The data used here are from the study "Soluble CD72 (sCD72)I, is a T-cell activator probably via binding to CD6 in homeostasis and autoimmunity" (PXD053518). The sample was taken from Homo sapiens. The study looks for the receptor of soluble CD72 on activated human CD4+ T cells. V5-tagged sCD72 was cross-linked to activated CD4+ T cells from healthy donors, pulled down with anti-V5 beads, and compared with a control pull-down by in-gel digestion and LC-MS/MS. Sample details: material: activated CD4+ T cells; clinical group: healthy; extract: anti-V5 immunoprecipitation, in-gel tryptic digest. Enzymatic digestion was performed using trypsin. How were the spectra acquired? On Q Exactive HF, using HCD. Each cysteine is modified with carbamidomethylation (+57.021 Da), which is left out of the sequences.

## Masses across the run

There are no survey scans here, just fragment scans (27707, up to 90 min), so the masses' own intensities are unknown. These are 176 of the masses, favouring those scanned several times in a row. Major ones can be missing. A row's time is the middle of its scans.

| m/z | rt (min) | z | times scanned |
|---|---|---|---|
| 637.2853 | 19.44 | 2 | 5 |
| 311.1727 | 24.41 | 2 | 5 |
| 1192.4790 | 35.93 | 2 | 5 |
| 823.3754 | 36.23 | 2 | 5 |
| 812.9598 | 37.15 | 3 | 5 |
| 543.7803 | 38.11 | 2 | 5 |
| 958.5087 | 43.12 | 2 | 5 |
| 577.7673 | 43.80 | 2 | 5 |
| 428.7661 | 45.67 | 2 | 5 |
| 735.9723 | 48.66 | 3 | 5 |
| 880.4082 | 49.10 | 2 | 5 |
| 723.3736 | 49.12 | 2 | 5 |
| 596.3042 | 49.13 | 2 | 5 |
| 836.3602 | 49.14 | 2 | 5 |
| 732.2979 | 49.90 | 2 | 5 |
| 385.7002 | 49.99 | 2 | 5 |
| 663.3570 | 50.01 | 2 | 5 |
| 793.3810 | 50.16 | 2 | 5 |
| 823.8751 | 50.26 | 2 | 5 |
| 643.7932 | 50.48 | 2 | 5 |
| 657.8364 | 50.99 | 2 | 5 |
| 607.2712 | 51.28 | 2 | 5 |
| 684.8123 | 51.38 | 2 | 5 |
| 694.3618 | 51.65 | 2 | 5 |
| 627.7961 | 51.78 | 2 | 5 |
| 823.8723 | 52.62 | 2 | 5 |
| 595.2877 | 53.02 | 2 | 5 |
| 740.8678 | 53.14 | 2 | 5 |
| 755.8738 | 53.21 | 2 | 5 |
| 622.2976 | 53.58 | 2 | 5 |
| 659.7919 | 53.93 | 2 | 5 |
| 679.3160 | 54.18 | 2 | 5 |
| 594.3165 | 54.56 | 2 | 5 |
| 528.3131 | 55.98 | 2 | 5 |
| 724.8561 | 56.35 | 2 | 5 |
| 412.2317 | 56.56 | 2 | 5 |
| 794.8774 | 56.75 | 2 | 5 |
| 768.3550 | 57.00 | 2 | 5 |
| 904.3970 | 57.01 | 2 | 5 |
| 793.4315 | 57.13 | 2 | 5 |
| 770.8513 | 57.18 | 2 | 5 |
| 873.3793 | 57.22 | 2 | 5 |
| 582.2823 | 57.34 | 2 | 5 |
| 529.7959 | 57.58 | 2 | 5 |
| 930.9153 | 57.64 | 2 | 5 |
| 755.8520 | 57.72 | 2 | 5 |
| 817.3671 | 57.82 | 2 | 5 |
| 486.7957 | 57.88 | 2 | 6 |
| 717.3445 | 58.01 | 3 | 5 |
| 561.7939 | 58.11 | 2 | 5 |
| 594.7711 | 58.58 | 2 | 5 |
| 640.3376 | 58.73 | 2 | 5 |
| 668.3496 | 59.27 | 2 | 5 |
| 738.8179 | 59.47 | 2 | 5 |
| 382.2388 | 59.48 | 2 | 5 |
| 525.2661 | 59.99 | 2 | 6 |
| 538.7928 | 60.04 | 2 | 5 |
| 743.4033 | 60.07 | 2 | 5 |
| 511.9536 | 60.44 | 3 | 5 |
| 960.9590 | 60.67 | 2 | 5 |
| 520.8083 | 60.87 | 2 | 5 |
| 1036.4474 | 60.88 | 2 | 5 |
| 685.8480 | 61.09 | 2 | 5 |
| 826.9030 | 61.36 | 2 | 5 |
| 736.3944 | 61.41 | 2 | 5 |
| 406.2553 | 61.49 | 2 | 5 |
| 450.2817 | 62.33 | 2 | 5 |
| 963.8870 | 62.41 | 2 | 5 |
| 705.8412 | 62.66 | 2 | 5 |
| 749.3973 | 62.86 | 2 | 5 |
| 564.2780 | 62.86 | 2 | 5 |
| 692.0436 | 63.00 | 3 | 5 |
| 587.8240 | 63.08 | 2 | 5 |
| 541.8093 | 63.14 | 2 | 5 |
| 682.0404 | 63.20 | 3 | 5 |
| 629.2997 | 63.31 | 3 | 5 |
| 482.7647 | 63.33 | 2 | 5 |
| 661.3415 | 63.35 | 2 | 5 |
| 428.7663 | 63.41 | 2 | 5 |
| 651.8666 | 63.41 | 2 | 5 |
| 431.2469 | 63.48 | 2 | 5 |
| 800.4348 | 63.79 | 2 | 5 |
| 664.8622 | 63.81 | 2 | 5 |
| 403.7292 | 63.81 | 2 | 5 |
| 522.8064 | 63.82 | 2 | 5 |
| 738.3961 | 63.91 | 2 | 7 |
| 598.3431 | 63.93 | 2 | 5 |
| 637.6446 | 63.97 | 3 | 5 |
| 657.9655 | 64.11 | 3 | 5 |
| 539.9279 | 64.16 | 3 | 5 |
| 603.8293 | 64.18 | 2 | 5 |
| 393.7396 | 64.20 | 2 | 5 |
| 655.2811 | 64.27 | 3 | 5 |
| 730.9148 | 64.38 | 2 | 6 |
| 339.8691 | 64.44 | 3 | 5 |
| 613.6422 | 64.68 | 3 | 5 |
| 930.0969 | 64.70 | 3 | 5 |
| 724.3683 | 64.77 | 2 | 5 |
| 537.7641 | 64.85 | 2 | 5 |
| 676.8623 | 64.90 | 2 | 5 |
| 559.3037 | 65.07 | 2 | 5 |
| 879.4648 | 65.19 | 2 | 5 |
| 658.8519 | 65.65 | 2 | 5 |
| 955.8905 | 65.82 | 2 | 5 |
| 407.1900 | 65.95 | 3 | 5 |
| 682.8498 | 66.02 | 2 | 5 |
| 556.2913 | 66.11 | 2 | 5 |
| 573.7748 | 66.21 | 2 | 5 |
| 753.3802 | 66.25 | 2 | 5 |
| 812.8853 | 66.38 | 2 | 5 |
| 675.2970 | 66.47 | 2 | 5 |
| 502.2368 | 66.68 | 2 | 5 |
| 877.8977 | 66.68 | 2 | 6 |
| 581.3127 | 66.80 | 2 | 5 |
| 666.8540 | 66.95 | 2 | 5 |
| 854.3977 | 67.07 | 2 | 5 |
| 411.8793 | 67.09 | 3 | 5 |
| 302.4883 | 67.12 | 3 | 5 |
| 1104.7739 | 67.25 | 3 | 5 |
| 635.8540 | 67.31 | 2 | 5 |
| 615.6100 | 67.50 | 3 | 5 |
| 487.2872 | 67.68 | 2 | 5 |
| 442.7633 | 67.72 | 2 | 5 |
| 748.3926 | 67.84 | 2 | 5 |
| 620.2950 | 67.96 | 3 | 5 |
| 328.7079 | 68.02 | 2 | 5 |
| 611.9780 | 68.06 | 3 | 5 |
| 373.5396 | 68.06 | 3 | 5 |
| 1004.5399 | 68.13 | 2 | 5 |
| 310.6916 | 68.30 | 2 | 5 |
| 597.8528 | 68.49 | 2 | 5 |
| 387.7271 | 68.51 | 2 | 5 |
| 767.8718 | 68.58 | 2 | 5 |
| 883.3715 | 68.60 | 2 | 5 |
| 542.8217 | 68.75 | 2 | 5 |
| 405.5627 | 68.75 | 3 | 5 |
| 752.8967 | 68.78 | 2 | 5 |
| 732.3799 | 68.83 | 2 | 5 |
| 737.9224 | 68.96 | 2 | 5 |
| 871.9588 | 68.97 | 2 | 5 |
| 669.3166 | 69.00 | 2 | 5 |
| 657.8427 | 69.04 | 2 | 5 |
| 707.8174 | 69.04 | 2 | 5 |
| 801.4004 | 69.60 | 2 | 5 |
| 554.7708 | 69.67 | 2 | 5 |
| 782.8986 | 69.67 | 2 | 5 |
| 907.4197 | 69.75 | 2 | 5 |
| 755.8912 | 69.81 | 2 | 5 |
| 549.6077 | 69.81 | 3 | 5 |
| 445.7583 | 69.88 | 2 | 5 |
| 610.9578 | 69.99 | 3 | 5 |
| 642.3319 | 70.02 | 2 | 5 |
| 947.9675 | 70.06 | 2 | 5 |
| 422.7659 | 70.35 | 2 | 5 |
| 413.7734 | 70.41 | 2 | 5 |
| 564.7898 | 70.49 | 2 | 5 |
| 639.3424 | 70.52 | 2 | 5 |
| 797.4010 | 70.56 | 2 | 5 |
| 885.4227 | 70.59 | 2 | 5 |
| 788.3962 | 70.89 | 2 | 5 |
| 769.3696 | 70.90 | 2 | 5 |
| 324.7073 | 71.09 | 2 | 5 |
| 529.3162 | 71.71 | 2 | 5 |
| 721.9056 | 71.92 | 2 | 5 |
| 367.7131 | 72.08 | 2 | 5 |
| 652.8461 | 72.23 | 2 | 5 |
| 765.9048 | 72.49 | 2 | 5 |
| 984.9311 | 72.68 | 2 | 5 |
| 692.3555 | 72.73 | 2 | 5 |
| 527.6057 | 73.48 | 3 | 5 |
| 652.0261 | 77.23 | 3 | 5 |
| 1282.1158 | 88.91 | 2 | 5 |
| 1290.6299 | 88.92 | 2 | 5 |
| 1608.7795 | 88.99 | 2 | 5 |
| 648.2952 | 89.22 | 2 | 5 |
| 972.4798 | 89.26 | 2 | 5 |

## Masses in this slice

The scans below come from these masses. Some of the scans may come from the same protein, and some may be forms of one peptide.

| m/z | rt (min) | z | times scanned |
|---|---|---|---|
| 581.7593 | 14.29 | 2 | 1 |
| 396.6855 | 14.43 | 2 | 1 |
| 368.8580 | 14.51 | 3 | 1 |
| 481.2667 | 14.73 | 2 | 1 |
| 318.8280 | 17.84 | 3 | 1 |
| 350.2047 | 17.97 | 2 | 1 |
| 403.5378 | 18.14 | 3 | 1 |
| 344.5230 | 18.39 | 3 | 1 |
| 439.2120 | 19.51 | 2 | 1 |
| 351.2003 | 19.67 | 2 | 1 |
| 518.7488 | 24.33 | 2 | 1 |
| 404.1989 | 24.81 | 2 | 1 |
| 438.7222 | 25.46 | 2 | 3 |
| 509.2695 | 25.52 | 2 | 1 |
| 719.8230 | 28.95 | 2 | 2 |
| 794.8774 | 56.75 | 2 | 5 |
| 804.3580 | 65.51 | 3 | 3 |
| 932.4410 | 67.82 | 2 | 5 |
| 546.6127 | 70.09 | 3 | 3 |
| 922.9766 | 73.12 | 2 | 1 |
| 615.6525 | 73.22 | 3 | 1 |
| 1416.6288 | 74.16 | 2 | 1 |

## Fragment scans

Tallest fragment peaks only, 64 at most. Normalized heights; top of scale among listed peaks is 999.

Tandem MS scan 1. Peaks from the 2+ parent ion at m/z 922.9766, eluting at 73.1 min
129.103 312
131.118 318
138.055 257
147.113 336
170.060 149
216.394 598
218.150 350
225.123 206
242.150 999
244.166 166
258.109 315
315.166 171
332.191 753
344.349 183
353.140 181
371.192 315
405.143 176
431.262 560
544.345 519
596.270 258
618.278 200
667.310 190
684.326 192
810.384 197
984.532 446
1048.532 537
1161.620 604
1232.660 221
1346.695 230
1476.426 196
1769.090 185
Fragment matches: 129.103: y1-H2O, 147.113: y1, 218.150: y2, 225.123: b2-NH3, 242.150: b2, 258.109: QE internal, 315.166: y3-NH3, 332.191: y3, 371.192: b3, 431.262: y4, 544.345: y5, 596.270: b5-NH3, 667.310: b6-NH3, 684.326: b6, 984.532: y9-CH4SO, 1048.532: y9, 1161.620: y10, 1232.660: y11, 1346.695: y12
Best hit: LQEQNAIDM[+15.9949]EIIVNAK (0.99)
Source protein: UTP--glucose-1-phosphate uridylyltransferase (UGP2, Q16851)

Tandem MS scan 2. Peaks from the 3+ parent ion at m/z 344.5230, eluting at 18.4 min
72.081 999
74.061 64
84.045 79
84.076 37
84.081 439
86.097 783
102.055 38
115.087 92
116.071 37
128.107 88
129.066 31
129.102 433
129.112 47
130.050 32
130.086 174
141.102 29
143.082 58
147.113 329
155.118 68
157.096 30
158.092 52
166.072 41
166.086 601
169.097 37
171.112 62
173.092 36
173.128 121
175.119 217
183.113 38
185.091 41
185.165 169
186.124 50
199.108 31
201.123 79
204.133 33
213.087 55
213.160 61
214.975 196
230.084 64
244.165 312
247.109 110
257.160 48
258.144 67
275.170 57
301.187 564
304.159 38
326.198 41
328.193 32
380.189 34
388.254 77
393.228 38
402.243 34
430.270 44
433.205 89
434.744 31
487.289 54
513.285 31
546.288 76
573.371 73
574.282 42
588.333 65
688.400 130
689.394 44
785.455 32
Fragment matches: 72.081: imm. V, 74.061: y1++, 84.045: imm. Q-NH3, 84.081: imm. K-NH3, 86.097: imm. L/I, 129.102: y1-H2O, 130.086: y1-NH3, 147.113: y1, 183.113: b2-CH4SO, 247.109: b2, 257.160: y2-H2O, 258.144: y2-NH3, 275.170: y2, 388.254: y3, 393.228: y7++, 573.371: y5, 688.400: y6, 785.455: y7
Best hit: VM[+15.9949]PDGKIQK (0.99)
Source protein: Phenylalanine--tRNA ligase beta subunit (FARSB, Q9NSD9)

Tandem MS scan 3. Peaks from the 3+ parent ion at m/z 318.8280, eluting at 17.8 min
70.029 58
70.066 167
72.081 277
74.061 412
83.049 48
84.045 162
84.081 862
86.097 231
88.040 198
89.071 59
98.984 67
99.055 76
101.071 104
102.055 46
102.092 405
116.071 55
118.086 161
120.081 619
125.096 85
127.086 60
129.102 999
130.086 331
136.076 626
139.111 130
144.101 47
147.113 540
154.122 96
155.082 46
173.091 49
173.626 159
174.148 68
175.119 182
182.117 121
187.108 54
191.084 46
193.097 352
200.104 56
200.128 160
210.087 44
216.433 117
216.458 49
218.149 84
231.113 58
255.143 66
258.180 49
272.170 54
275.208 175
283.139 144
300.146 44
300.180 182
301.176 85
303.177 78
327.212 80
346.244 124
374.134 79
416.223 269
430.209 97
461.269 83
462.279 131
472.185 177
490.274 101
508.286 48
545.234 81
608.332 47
Fragment matches: 74.061: y1++, 84.045: imm. Q-NH3, 84.081: imm. K-NH3, 88.040: imm. D, 101.071: imm. Q, 120.081: imm. F, 129.102: y1-H2O, 130.086: y1-NH3, 147.113: y1, 155.082: b2-CH4SO, 173.626: y3++, 191.084: a2, 258.180: y2-NH3, 275.208: y2, 283.139: b3-CH4SO, 346.244: y3, 430.209: b4-CH4SO, 461.269: y4, 545.234: b5-CH4SO, 608.332: y5
Best hit: M[+15.9949]AQFDAKK (0.98)
Source protein: Elongation factor 1-gamma (EEF1G, P26641)

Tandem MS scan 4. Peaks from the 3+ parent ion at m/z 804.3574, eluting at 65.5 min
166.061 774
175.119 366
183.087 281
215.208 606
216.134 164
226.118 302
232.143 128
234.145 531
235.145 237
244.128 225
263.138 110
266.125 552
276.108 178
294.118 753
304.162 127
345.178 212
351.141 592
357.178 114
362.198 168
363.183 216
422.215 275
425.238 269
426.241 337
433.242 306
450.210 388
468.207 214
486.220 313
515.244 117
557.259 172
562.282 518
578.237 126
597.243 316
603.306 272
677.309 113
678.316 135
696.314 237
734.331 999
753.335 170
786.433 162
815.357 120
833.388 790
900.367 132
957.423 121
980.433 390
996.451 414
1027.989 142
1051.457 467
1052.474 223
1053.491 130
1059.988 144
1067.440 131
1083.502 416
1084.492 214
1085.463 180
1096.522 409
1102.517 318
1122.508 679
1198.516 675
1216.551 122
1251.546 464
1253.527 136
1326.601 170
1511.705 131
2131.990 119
Fragment matches: no ion series assigned
Best hit: none found

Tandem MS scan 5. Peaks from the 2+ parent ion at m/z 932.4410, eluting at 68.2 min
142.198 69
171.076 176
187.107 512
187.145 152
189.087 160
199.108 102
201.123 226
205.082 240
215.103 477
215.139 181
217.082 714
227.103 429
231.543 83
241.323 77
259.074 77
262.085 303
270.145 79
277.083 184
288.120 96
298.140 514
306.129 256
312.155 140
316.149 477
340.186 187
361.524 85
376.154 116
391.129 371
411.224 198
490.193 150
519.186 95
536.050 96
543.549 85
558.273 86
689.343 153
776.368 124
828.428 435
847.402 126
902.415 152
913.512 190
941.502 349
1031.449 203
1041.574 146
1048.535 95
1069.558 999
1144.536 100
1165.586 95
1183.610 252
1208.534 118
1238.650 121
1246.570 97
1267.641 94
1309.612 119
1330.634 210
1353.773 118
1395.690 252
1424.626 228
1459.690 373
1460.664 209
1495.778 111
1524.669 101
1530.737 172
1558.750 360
Fragment matches: 187.107: a2, 187.145: TL-CO internal, 189.087: TD-CO internal, 201.123: VT internal, 205.082: y2, 215.103: b2, 215.139: TL internal, 217.082: TD internal, 259.074: M[+15.9949]E-H2O internal, 262.085: NM[+15.9949] internal, 277.083: M[+15.9949]E internal, 288.120: y3-H2O, 298.140: b3-H2O, 306.129: y3, 316.149: b3, 376.154: M[+15.9949]EV internal, 391.129: NM[+15.9949]E internal, 411.224: b4-H2O, 490.193: NM[+15.9949]EV internal, 519.186: QNM[+15.9949]E internal, 558.273: b5, 828.428: b7, 913.512: a8, 941.502: b8, 1041.574: a9, 1069.558: b9, 1165.586: b10-H2O, 1183.610: b10, 1330.634: b11, 1395.690: b12-CH4SO, 1459.690: b12, 1530.737: y13-H2O, 1558.750: b13
Best hit: DVTLENRLQNM[+15.9949]EVTDA (0.99)
Source protein: Serine--tRNA ligase, cytoplasmic (SARS1, P49591)

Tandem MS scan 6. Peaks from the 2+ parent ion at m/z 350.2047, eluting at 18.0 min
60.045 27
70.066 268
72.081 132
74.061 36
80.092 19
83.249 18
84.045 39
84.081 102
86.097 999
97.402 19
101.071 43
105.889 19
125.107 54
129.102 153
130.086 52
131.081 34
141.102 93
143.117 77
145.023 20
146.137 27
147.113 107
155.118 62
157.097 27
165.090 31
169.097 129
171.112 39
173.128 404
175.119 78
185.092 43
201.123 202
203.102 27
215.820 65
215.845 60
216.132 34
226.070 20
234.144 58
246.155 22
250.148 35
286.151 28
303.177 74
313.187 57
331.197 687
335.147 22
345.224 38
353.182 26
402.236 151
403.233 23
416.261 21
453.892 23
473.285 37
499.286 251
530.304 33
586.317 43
Fragment matches: 60.045: imm. S, 70.066: imm. P, 84.081: imm. K-NH3, 86.097: imm. L/I, 129.102: y1-H2O, 130.086: y1-NH3, 141.102: PA-CO internal, 147.113: y1, 157.097: SP-CO internal, 169.097: PA internal, 173.128: a2, 185.092: SP internal, 201.123: b2, 216.132: y2-H2O, 234.144: y2, 250.148: y5++, 313.187: y3-H2O, 331.197: y3, 353.182: SPAP internal, 402.236: y4, 499.286: y5, 586.317: y6
Best hit: LSPAPSK (0.99)
Source protein: Nuclear factor NF-kappa-B p105 subunit (NFKB1, P19838)

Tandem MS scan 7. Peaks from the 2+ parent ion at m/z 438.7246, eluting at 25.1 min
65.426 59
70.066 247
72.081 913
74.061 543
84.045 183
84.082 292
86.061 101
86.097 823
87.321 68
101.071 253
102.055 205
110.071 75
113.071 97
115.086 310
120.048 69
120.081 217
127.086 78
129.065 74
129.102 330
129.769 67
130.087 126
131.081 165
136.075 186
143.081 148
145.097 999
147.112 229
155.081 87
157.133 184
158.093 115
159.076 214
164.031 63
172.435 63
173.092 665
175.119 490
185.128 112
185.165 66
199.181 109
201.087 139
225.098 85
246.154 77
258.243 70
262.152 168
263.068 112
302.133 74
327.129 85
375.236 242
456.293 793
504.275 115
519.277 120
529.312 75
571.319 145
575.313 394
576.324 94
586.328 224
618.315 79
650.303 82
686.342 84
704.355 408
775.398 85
Fragment matches: 74.061: a1, 84.045: imm. E-H2O, 86.097: imm. L/I, 102.055: imm. E, 145.097: a2, 155.081: b2-H2O, 158.093: y1-NH3, 173.092: b2, 175.119: y1, 201.087: AE internal, 262.152: y2, 302.133: b3, 375.236: y3, 504.275: y4, 575.313: y5, 686.342: y6-H2O, 704.355: y6, 775.398: y7
Best hit: TAEAELSR (0.99)
Source protein: Golgin subfamily A member 3 (GOLGA3, Q08378)

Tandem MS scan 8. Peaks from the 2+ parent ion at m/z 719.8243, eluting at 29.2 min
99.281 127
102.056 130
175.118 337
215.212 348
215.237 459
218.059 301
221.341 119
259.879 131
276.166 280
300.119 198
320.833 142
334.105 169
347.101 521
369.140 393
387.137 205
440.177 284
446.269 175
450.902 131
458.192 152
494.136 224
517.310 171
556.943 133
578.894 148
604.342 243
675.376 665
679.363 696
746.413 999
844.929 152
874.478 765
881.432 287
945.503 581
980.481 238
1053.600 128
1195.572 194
Fragment matches: 102.056: imm. E, 175.118: y1, 218.059: b2, 276.166: y2, 334.105: GEM[+15.9949] internal, 347.101: b3, 446.269: y4, 494.136: b4, 517.310: y5, 604.342: y6, 675.376: y7, 746.413: y8, 874.478: y9, 945.503: y10
Best hit: CGEM[+15.9949]AQAASAAVTR (0.99)
Source protein: Valine--tRNA ligase (VARS1, P26640)

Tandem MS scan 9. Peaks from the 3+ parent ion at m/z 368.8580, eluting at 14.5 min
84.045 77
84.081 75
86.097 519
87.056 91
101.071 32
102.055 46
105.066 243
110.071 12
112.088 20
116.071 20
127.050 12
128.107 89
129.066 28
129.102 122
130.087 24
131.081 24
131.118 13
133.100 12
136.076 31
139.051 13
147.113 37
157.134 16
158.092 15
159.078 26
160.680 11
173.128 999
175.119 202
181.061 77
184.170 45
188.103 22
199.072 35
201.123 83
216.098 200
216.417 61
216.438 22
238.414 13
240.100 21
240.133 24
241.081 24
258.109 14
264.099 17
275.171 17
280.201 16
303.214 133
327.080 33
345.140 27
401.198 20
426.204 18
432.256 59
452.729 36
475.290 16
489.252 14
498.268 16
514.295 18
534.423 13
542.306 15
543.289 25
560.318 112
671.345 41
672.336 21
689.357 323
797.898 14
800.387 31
Fragment matches: 84.045: imm. E-H2O, 84.081: imm. K-NH3, 86.097: imm. L/I, 101.071: imm. Q, 102.055: imm. E, 112.088: imm. R-NH3, 158.092: y1-NH3, 173.128: a2, 175.119: y1, 188.103: SQ-CO internal, 201.123: b2, 216.098: SQ internal, 240.100: QE-H2O internal, 258.109: QE internal, 303.214: y2, 345.140: SQE internal, 432.256: y3, 452.729: y7++, 542.306: y4-H2O, 543.289: y4-NH3, 560.318: y4, 671.345: y5-H2O, 672.336: y5-NH3, 689.357: y5, 800.387: y6-NH3
Best hit: SISQEQEKR (0.99)
Source protein: TBC1 domain family member 15 (TBC1D15, Q8TC07)

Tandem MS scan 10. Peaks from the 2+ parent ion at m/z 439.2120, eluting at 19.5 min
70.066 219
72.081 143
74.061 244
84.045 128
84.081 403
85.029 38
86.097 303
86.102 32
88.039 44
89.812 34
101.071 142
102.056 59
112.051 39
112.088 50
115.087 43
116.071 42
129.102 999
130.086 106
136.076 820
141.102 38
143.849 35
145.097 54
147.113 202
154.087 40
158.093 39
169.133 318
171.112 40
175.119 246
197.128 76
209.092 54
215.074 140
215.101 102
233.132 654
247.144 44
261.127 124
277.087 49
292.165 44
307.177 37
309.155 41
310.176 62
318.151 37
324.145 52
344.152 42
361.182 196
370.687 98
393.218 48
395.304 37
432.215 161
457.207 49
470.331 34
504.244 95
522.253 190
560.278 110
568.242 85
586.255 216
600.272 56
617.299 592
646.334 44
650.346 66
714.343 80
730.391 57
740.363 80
Fragment matches: 84.045: imm. E-H2O, 86.097: imm. L/I, 101.071: imm. Q, 102.056: imm. E, 112.088: imm. R-NH3, 158.093: y1-NH3, 175.119: y1, 197.128: b2-CH4SO, 233.132: a2, 261.127: b2, 309.155: y6++, 318.151: b3, 344.152: y3-NH3, 361.182: y3, 432.215: y4, 560.278: y5, 600.272: y6-NH3, 617.299: y6, 730.391: y7
Best hit: M[+15.9949]LGQAGER (0.99)
Source protein: Cytosolic endo-beta-N-acetylglucosaminidase (ENGASE, Q8NFI3)

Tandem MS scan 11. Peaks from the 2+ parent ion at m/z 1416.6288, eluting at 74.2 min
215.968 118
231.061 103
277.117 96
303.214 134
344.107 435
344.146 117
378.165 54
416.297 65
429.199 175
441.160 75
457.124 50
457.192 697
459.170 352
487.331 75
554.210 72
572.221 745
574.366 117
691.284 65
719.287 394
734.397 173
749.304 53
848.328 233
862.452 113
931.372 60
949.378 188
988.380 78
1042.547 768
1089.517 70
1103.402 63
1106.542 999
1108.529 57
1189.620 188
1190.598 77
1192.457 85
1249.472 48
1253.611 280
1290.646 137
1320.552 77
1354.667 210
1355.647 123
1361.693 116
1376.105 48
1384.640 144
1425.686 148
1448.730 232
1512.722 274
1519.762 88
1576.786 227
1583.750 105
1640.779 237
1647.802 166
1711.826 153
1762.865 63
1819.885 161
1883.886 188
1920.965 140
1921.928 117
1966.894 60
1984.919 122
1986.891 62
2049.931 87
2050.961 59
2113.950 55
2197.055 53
Fragment matches: 231.061: DD internal, 277.117: FE internal, 303.214: y2, 344.107: b3, 344.146: DDL internal, 378.165: FET internal, 416.297: y3, 429.199: a4, 457.192: b4, 459.170: DDLD internal, 487.331: y4, 554.210: b5-H2O, 572.221: b5, 574.366: y5, 719.287: b6, 734.397: y6, 848.328: b7, 862.452: y7, 931.372: b8-H2O, 949.378: b8, 988.380: b9-H2O, 1042.547: y9-CH4SO, 1089.517: y9-NH3, 1103.402: b10-H2O, 1106.542: y9, 1192.457: b11, 1249.472: b12, 1253.611: y10, 1354.667: y11, 1361.693: y12-CH4SO, 1425.686: y12, 1448.730: y13-CH4SO, 1512.722: y13, 1519.762: y14-CH4SO, 1576.786: y15-CH4SO, 1583.750: y14, 1640.779: y15, 1711.826: y16, 1883.886: y18, 1966.894: y19-H2O, 1984.919: y19, 2113.950: y20
Best hit: [+42.0106]-ADDLDFETGDAGASATFPM[+15.9949]QCSALRK (0.99)
Source protein: Eukaryotic translation initiation factor 5A-1 (EIF5A, P63241) (or a close relative)

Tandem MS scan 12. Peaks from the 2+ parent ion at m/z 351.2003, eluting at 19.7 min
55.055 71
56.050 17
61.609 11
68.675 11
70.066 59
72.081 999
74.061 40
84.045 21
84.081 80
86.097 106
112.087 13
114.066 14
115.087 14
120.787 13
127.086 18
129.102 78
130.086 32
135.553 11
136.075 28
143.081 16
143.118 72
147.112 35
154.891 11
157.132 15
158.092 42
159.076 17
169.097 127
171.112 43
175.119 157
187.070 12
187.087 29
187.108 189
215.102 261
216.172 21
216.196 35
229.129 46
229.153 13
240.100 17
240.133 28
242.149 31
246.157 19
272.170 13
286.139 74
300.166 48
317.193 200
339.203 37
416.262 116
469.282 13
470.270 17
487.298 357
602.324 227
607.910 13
Fragment matches: 72.081: imm. V, 112.087: imm. R-NH3, 115.087: AA-CO internal, 143.081: AA internal, 143.118: AV-CO internal, 158.092: y1-NH3, 159.076: DA-CO internal, 171.112: AV internal, 175.119: y1, 187.070: DA internal, 187.108: a2, 215.102: b2, 229.129: y2-NH3, 242.149: AVA internal, 246.157: y2, 286.139: b3, 300.166: y3-NH3, 317.193: y3, 416.262: y4, 470.270: y5-NH3, 487.298: y5, 602.324: y6
Best hit: VDAVAAR (0.99)
Source protein: Charged multivesicular body protein 1b (CHMP1B, Q7LBR1)

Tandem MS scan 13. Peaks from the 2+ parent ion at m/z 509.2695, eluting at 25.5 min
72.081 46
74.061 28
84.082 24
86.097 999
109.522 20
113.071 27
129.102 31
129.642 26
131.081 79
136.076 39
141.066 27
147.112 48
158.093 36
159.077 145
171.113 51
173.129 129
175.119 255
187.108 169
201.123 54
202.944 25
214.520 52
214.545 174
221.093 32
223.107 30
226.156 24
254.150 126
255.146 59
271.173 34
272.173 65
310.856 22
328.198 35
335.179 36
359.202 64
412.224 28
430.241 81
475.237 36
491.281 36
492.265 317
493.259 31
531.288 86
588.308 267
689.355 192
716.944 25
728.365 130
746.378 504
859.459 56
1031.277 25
Fragment matches: 74.061: imm. T, 86.097: imm. L/I, 131.081: a2, 141.066: b2-H2O, 158.093: y1-NH3, 159.077: b2, 171.113: LG internal, 173.129: SL-CO internal, 175.119: y1, 201.123: SL internal, 254.150: b3-H2O, 255.146: y2-NH3, 272.173: y2, 359.202: y3, 412.224: b5-H2O, 430.241: y4, 531.288: y5, 588.308: b7, 689.355: y7, 728.365: b9-H2O, 746.378: b9, 859.459: y9
Best hit: ASLGTGTASPR (0.99)
Source protein: Bridging integrator 2 (BIN2, Q9UBW5)

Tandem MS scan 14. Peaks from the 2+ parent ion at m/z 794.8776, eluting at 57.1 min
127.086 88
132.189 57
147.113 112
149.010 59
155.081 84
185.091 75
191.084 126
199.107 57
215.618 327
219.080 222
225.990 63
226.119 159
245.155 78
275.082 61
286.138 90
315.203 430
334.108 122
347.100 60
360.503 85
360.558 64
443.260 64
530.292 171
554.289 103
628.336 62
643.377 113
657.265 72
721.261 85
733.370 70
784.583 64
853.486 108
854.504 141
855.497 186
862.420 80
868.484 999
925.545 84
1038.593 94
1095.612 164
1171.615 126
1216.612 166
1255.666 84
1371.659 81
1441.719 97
Fragment matches: 147.113: y1, 155.081: b2-CH4SO, 191.084: a2, 219.080: b2, 226.119: PQ internal, 275.082: CGG internal, 315.203: y3, 334.108: b3, 347.100: ADC internal, 443.260: y4, 530.292: y5, 554.289: PQISQ internal, 628.336: y12++, 643.377: y6, 657.265: b7-CH4SO, 721.261: b7, 868.484: y8, 1038.593: y10, 1095.612: y11, 1255.666: y12, 1441.719: y14
Best hit: M[+15.9949]ADCGGLPQISQPAK (0.99)
Source protein: Protein NDRG1 (NDRG1, Q92597)

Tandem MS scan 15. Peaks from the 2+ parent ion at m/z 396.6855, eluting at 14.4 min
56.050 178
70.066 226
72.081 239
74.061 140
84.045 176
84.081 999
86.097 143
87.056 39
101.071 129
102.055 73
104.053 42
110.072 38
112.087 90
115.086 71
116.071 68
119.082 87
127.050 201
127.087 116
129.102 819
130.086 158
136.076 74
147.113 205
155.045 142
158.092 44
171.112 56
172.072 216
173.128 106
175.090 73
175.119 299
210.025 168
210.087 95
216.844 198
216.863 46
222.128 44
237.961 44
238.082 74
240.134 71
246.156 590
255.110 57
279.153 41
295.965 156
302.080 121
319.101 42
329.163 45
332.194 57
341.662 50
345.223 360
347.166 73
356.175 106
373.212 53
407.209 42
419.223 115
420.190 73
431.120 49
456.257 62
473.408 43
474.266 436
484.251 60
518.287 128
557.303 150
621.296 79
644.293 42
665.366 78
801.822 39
Fragment matches: 72.081: imm. V, 84.045: imm. E-H2O, 87.056: imm. N, 102.055: imm. E, 104.053: imm. M, 112.087: imm. R-NH3, 155.045: b2-NH3, 158.092: y1-NH3, 172.072: b2, 175.119: y1, 246.156: y2, 255.110: b3-CH4SO, 302.080: b3-NH3, 345.223: y3, 431.120: b4-NH3, 456.257: y4-H2O, 474.266: y4, 557.303: y5-CH4SO, 621.296: y5
Best hit: GNM[+15.9949]EVAR (0.99)
Source protein: Charged multivesicular body protein 1b (CHMP1B, Q7LBR1)

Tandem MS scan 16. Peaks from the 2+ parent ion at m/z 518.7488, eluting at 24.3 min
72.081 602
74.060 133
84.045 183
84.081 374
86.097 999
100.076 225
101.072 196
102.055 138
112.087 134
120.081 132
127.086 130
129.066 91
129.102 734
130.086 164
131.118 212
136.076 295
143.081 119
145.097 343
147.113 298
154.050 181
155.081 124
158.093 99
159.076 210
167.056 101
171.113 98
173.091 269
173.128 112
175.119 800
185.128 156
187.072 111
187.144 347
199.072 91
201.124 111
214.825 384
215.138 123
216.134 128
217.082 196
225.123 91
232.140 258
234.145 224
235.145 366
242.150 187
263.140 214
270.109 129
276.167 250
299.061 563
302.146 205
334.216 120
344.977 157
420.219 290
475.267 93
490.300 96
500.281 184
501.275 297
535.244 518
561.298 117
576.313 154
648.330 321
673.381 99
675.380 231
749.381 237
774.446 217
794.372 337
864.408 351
Fragment matches: 74.060: imm. T, 86.097: imm. L/I, 112.087: imm. R-NH3, 145.097: a2, 155.081: b2-H2O, 158.093: y1-NH3, 173.091: b2, 175.119: y1, 232.140: y2, 270.109: b3-H2O, 420.219: y4, 535.244: y5, 648.330: y6, 749.381: y7, 864.408: y8
Best hit: ATDTLDSTGR (0.99)
Source protein: Pseudouridylate synthase TRUB1 (TRUB1, Q8WWH5)

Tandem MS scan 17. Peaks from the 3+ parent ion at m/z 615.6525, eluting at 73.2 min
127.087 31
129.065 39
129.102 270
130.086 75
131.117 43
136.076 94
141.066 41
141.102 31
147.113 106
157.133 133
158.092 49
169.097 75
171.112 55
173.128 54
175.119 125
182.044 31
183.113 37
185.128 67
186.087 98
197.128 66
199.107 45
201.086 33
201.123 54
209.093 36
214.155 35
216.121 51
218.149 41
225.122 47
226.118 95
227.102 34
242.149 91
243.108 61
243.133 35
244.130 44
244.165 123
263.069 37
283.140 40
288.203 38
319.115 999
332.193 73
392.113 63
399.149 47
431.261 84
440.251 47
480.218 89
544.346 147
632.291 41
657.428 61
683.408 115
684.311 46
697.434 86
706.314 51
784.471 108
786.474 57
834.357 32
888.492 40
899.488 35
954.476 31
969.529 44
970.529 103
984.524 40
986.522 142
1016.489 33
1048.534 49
The same neutral mass as scan 1, at another charge and at about the same time. Shared peaks include scan 1's b2, y1, y2, y3, y4, y5 and y9.
Fragment matches: 129.102: y1-H2O, 130.086: y1-NH3, 147.113: y1, 201.123: y2-NH3, 214.155: a2, 218.149: y2, 225.122: b2-NH3, 242.149: b2, 332.193: y3, 431.261: y4, 544.346: y5, 657.428: y6, 786.474: y7, 1048.534: y9
Best hit: LQEQNAIDM[+15.9949]EIIVNAK (0.99)
Source protein: UTP--glucose-1-phosphate uridylyltransferase (UGP2, Q16851)

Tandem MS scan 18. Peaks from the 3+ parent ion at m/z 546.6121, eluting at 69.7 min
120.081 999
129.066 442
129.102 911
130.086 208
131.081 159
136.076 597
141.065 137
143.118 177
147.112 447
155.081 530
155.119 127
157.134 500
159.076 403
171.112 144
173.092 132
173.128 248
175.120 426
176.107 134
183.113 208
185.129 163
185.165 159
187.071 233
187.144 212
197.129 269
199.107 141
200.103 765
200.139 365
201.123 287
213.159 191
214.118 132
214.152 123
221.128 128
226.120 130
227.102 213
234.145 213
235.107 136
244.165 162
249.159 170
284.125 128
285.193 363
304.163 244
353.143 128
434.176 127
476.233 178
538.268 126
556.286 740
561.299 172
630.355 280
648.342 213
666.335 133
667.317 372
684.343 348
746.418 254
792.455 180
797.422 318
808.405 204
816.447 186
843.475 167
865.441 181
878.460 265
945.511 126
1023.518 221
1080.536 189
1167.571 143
Fragment matches: 129.066: b2, 129.102: y1-H2O, 130.086: y1-NH3, 147.112: y1, 200.103: b3, 234.145: y2, 284.125: GPE internal, 538.268: y6-H2O, 556.286: y6, 666.335: y7-H2O, 667.317: y7-NH3, 684.343: y7, 797.422: y8, 1023.518: y10, 1080.536: y11, 1167.571: y12
Best hit: AGAISASGPELQGAGHSK (0.99)
Source protein: Neuroblast differentiation-associated protein AHNAK (AHNAK, Q09666)

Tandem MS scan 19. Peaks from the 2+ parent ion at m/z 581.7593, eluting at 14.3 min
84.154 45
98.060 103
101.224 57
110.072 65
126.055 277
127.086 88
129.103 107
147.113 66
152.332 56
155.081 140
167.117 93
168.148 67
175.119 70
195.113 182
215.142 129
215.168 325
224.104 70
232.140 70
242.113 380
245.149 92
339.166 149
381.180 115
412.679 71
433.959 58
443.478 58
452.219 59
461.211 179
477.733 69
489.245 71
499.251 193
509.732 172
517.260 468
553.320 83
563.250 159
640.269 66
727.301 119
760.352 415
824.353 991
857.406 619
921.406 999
Fragment matches: 127.086: GP-CO internal, 155.081: GP internal, 167.117: PP-CO internal, 175.119: y1, 195.113: PP internal, 224.104: b3-H2O, 242.113: b3, 339.166: b4, 412.679: y8++, 461.211: y9++, 477.733: y10-CH4SO++, 509.732: y10++, 640.269: y6, 727.301: y7, 760.352: y8-CH4SO, 824.353: y8, 857.406: y9-CH4SO, 921.406: y9
Best hit: SGPPPSSGM[+15.9949]SSR (0.99)
Source protein: RNA-binding protein 12 (RBM12, Q9NTZ6)

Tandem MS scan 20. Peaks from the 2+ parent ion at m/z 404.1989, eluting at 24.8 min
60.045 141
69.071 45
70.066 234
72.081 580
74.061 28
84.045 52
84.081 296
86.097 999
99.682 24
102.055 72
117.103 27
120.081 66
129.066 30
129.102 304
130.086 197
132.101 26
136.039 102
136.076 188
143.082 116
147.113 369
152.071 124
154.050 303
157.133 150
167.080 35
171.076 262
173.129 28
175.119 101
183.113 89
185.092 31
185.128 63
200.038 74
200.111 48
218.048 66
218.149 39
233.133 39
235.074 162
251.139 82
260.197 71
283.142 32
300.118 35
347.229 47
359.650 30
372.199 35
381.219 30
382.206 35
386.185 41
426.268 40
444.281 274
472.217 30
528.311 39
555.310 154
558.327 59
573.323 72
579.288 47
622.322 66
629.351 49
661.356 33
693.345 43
Fragment matches: 60.045: a1, 70.066: imm. P, 84.045: imm. E-H2O, 84.081: imm. K-NH3, 86.097: imm. L/I, 102.055: imm. E, 129.102: y1-H2O, 130.086: y1-NH3, 147.113: y1, 167.080: PS-H2O internal, 171.076: b2-CH4SO, 185.092: PS internal, 235.074: b2, 260.197: y2, 300.118: b3-CH4SO, 347.229: y3, 372.199: precursor-CH4SO++, 426.268: y4-H2O, 444.281: y4, 555.310: y5-H2O, 573.323: y5
Best hit: SM[+15.9949]EPSLK (0.99)
Source protein: Nck-associated protein 1-like (NCKAP1L, P55160)

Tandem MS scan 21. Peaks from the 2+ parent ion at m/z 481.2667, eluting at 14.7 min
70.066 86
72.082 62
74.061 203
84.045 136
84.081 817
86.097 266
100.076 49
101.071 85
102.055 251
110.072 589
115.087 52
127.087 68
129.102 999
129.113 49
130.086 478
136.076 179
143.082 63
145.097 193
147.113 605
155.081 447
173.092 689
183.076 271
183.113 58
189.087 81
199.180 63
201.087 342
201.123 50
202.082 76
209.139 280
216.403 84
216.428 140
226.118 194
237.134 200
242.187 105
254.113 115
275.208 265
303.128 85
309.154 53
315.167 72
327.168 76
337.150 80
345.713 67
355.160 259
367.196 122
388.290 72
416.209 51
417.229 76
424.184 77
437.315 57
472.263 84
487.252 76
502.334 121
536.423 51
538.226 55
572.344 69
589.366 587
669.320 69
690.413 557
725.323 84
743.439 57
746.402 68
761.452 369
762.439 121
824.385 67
Fragment matches: 74.061: imm. T, 84.045: imm. E-H2O, 84.081: imm. K-NH3, 86.097: imm. L/I, 102.055: a1, 115.087: AA-CO internal, 129.102: y1-H2O, 130.086: y1-NH3, 143.082: AA internal, 147.113: y1, 173.092: a2, 183.076: b2-H2O, 189.087: TS internal, 201.087: b2, 202.082: SN internal, 242.187: LK internal, 254.113: b3-H2O, 275.208: y2, 303.128: TSN internal, 315.167: SNL internal, 345.713: y6++, 355.160: b4-H2O, 388.290: y3, 472.263: precursor-H2O++, 502.334: y4, 572.344: y5-NH3, 589.366: y5, 669.320: b7-H2O, 690.413: y6, 743.439: y7-H2O, 761.452: y7
Best hit: EAATSNLKK (0.99)
Source protein: Serine/threonine-protein phosphatase 2A 65 kDa regulatory subunit A alpha isoform (PPP2R1A, P30153)

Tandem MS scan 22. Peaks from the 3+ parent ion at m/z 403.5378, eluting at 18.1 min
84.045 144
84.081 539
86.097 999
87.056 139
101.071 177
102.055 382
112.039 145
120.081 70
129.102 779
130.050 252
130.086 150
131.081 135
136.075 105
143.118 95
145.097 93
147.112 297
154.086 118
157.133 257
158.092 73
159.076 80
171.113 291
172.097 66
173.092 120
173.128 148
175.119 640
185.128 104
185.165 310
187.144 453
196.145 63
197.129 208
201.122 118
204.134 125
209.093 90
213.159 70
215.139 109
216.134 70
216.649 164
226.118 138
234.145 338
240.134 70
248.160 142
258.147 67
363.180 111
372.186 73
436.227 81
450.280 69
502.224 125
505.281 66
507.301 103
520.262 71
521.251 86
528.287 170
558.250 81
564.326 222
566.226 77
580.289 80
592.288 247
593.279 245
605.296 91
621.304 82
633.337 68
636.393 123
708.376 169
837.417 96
Fragment matches: 84.045: imm. E-H2O, 84.081: imm. K-NH3, 87.056: imm. N, 102.055: a1, 120.081: imm. F, 129.102: y1-H2O, 130.050: b1, 130.086: y1-NH3, 147.112: y1, 372.186: b3, 450.280: y3, 507.301: y4, 558.250: b5, 564.326: y5, 708.376: y7, 837.417: y8
Best hit: [+42.0106]-SNKEGSGGFRK (0.99)
Source protein: Translin-associated protein X (TSNAX, Q99598)

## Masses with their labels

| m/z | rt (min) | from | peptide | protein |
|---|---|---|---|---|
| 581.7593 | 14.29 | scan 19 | SGPPPSSGM[+15.9949]SSR | RBM12 |
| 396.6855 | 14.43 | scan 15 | GNM[+15.9949]EVAR | CHMP1B |
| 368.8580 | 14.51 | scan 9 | SISQEQEKR | TBC1D15 |
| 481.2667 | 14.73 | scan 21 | EAATSNLKK | PPP2R1A |
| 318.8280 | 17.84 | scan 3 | M[+15.9949]AQFDAKK | EEF1G |
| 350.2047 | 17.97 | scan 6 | LSPAPSK | NFKB1 |
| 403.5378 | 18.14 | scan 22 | [+42.0106]-SNKEGSGGFRK | TSNAX |
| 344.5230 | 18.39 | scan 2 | VM[+15.9949]PDGKIQK | FARSB |
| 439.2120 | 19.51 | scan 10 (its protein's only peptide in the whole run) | M[+15.9949]LGQAGER | ENGASE (rests on one peptide) |
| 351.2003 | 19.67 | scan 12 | VDAVAAR | CHMP1B |
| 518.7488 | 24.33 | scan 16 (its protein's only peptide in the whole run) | ATDTLDSTGR | TRUB1 (rests on one peptide) |
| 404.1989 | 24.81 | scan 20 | SM[+15.9949]EPSLK | NCKAP1L |
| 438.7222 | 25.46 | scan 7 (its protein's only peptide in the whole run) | TAEAELSR | GOLGA3 (rests on one peptide) |
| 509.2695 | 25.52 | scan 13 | ASLGTGTASPR | BIN2 |
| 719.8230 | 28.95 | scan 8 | CGEM[+15.9949]AQAASAAVTR | VARS1 |
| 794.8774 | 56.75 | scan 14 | M[+15.9949]ADCGGLPQISQPAK | NDRG1 |
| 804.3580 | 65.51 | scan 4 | unknown | - |
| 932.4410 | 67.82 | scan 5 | DVTLENRLQNM[+15.9949]EVTDA | SARS1 |
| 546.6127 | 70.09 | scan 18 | AGAISASGPELQGAGHSK | AHNAK |
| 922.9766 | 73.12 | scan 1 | LQEQNAIDM[+15.9949]EIIVNAK | UGP2 |
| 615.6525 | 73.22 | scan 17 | LQEQNAIDM[+15.9949]EIIVNAK | UGP2 |
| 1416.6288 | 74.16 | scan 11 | [+42.0106]-ADDLDFETGDAGASATFPM[+15.9949]QCSALRK | EIF5A (or a close relative) |

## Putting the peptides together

- Scans 12 and 15: 2 peptides of Charged multivesicular body protein 1b (CHMP1B, Q7LBR1). These scans cover residues 43-49 and 72-78 of its 199 residues.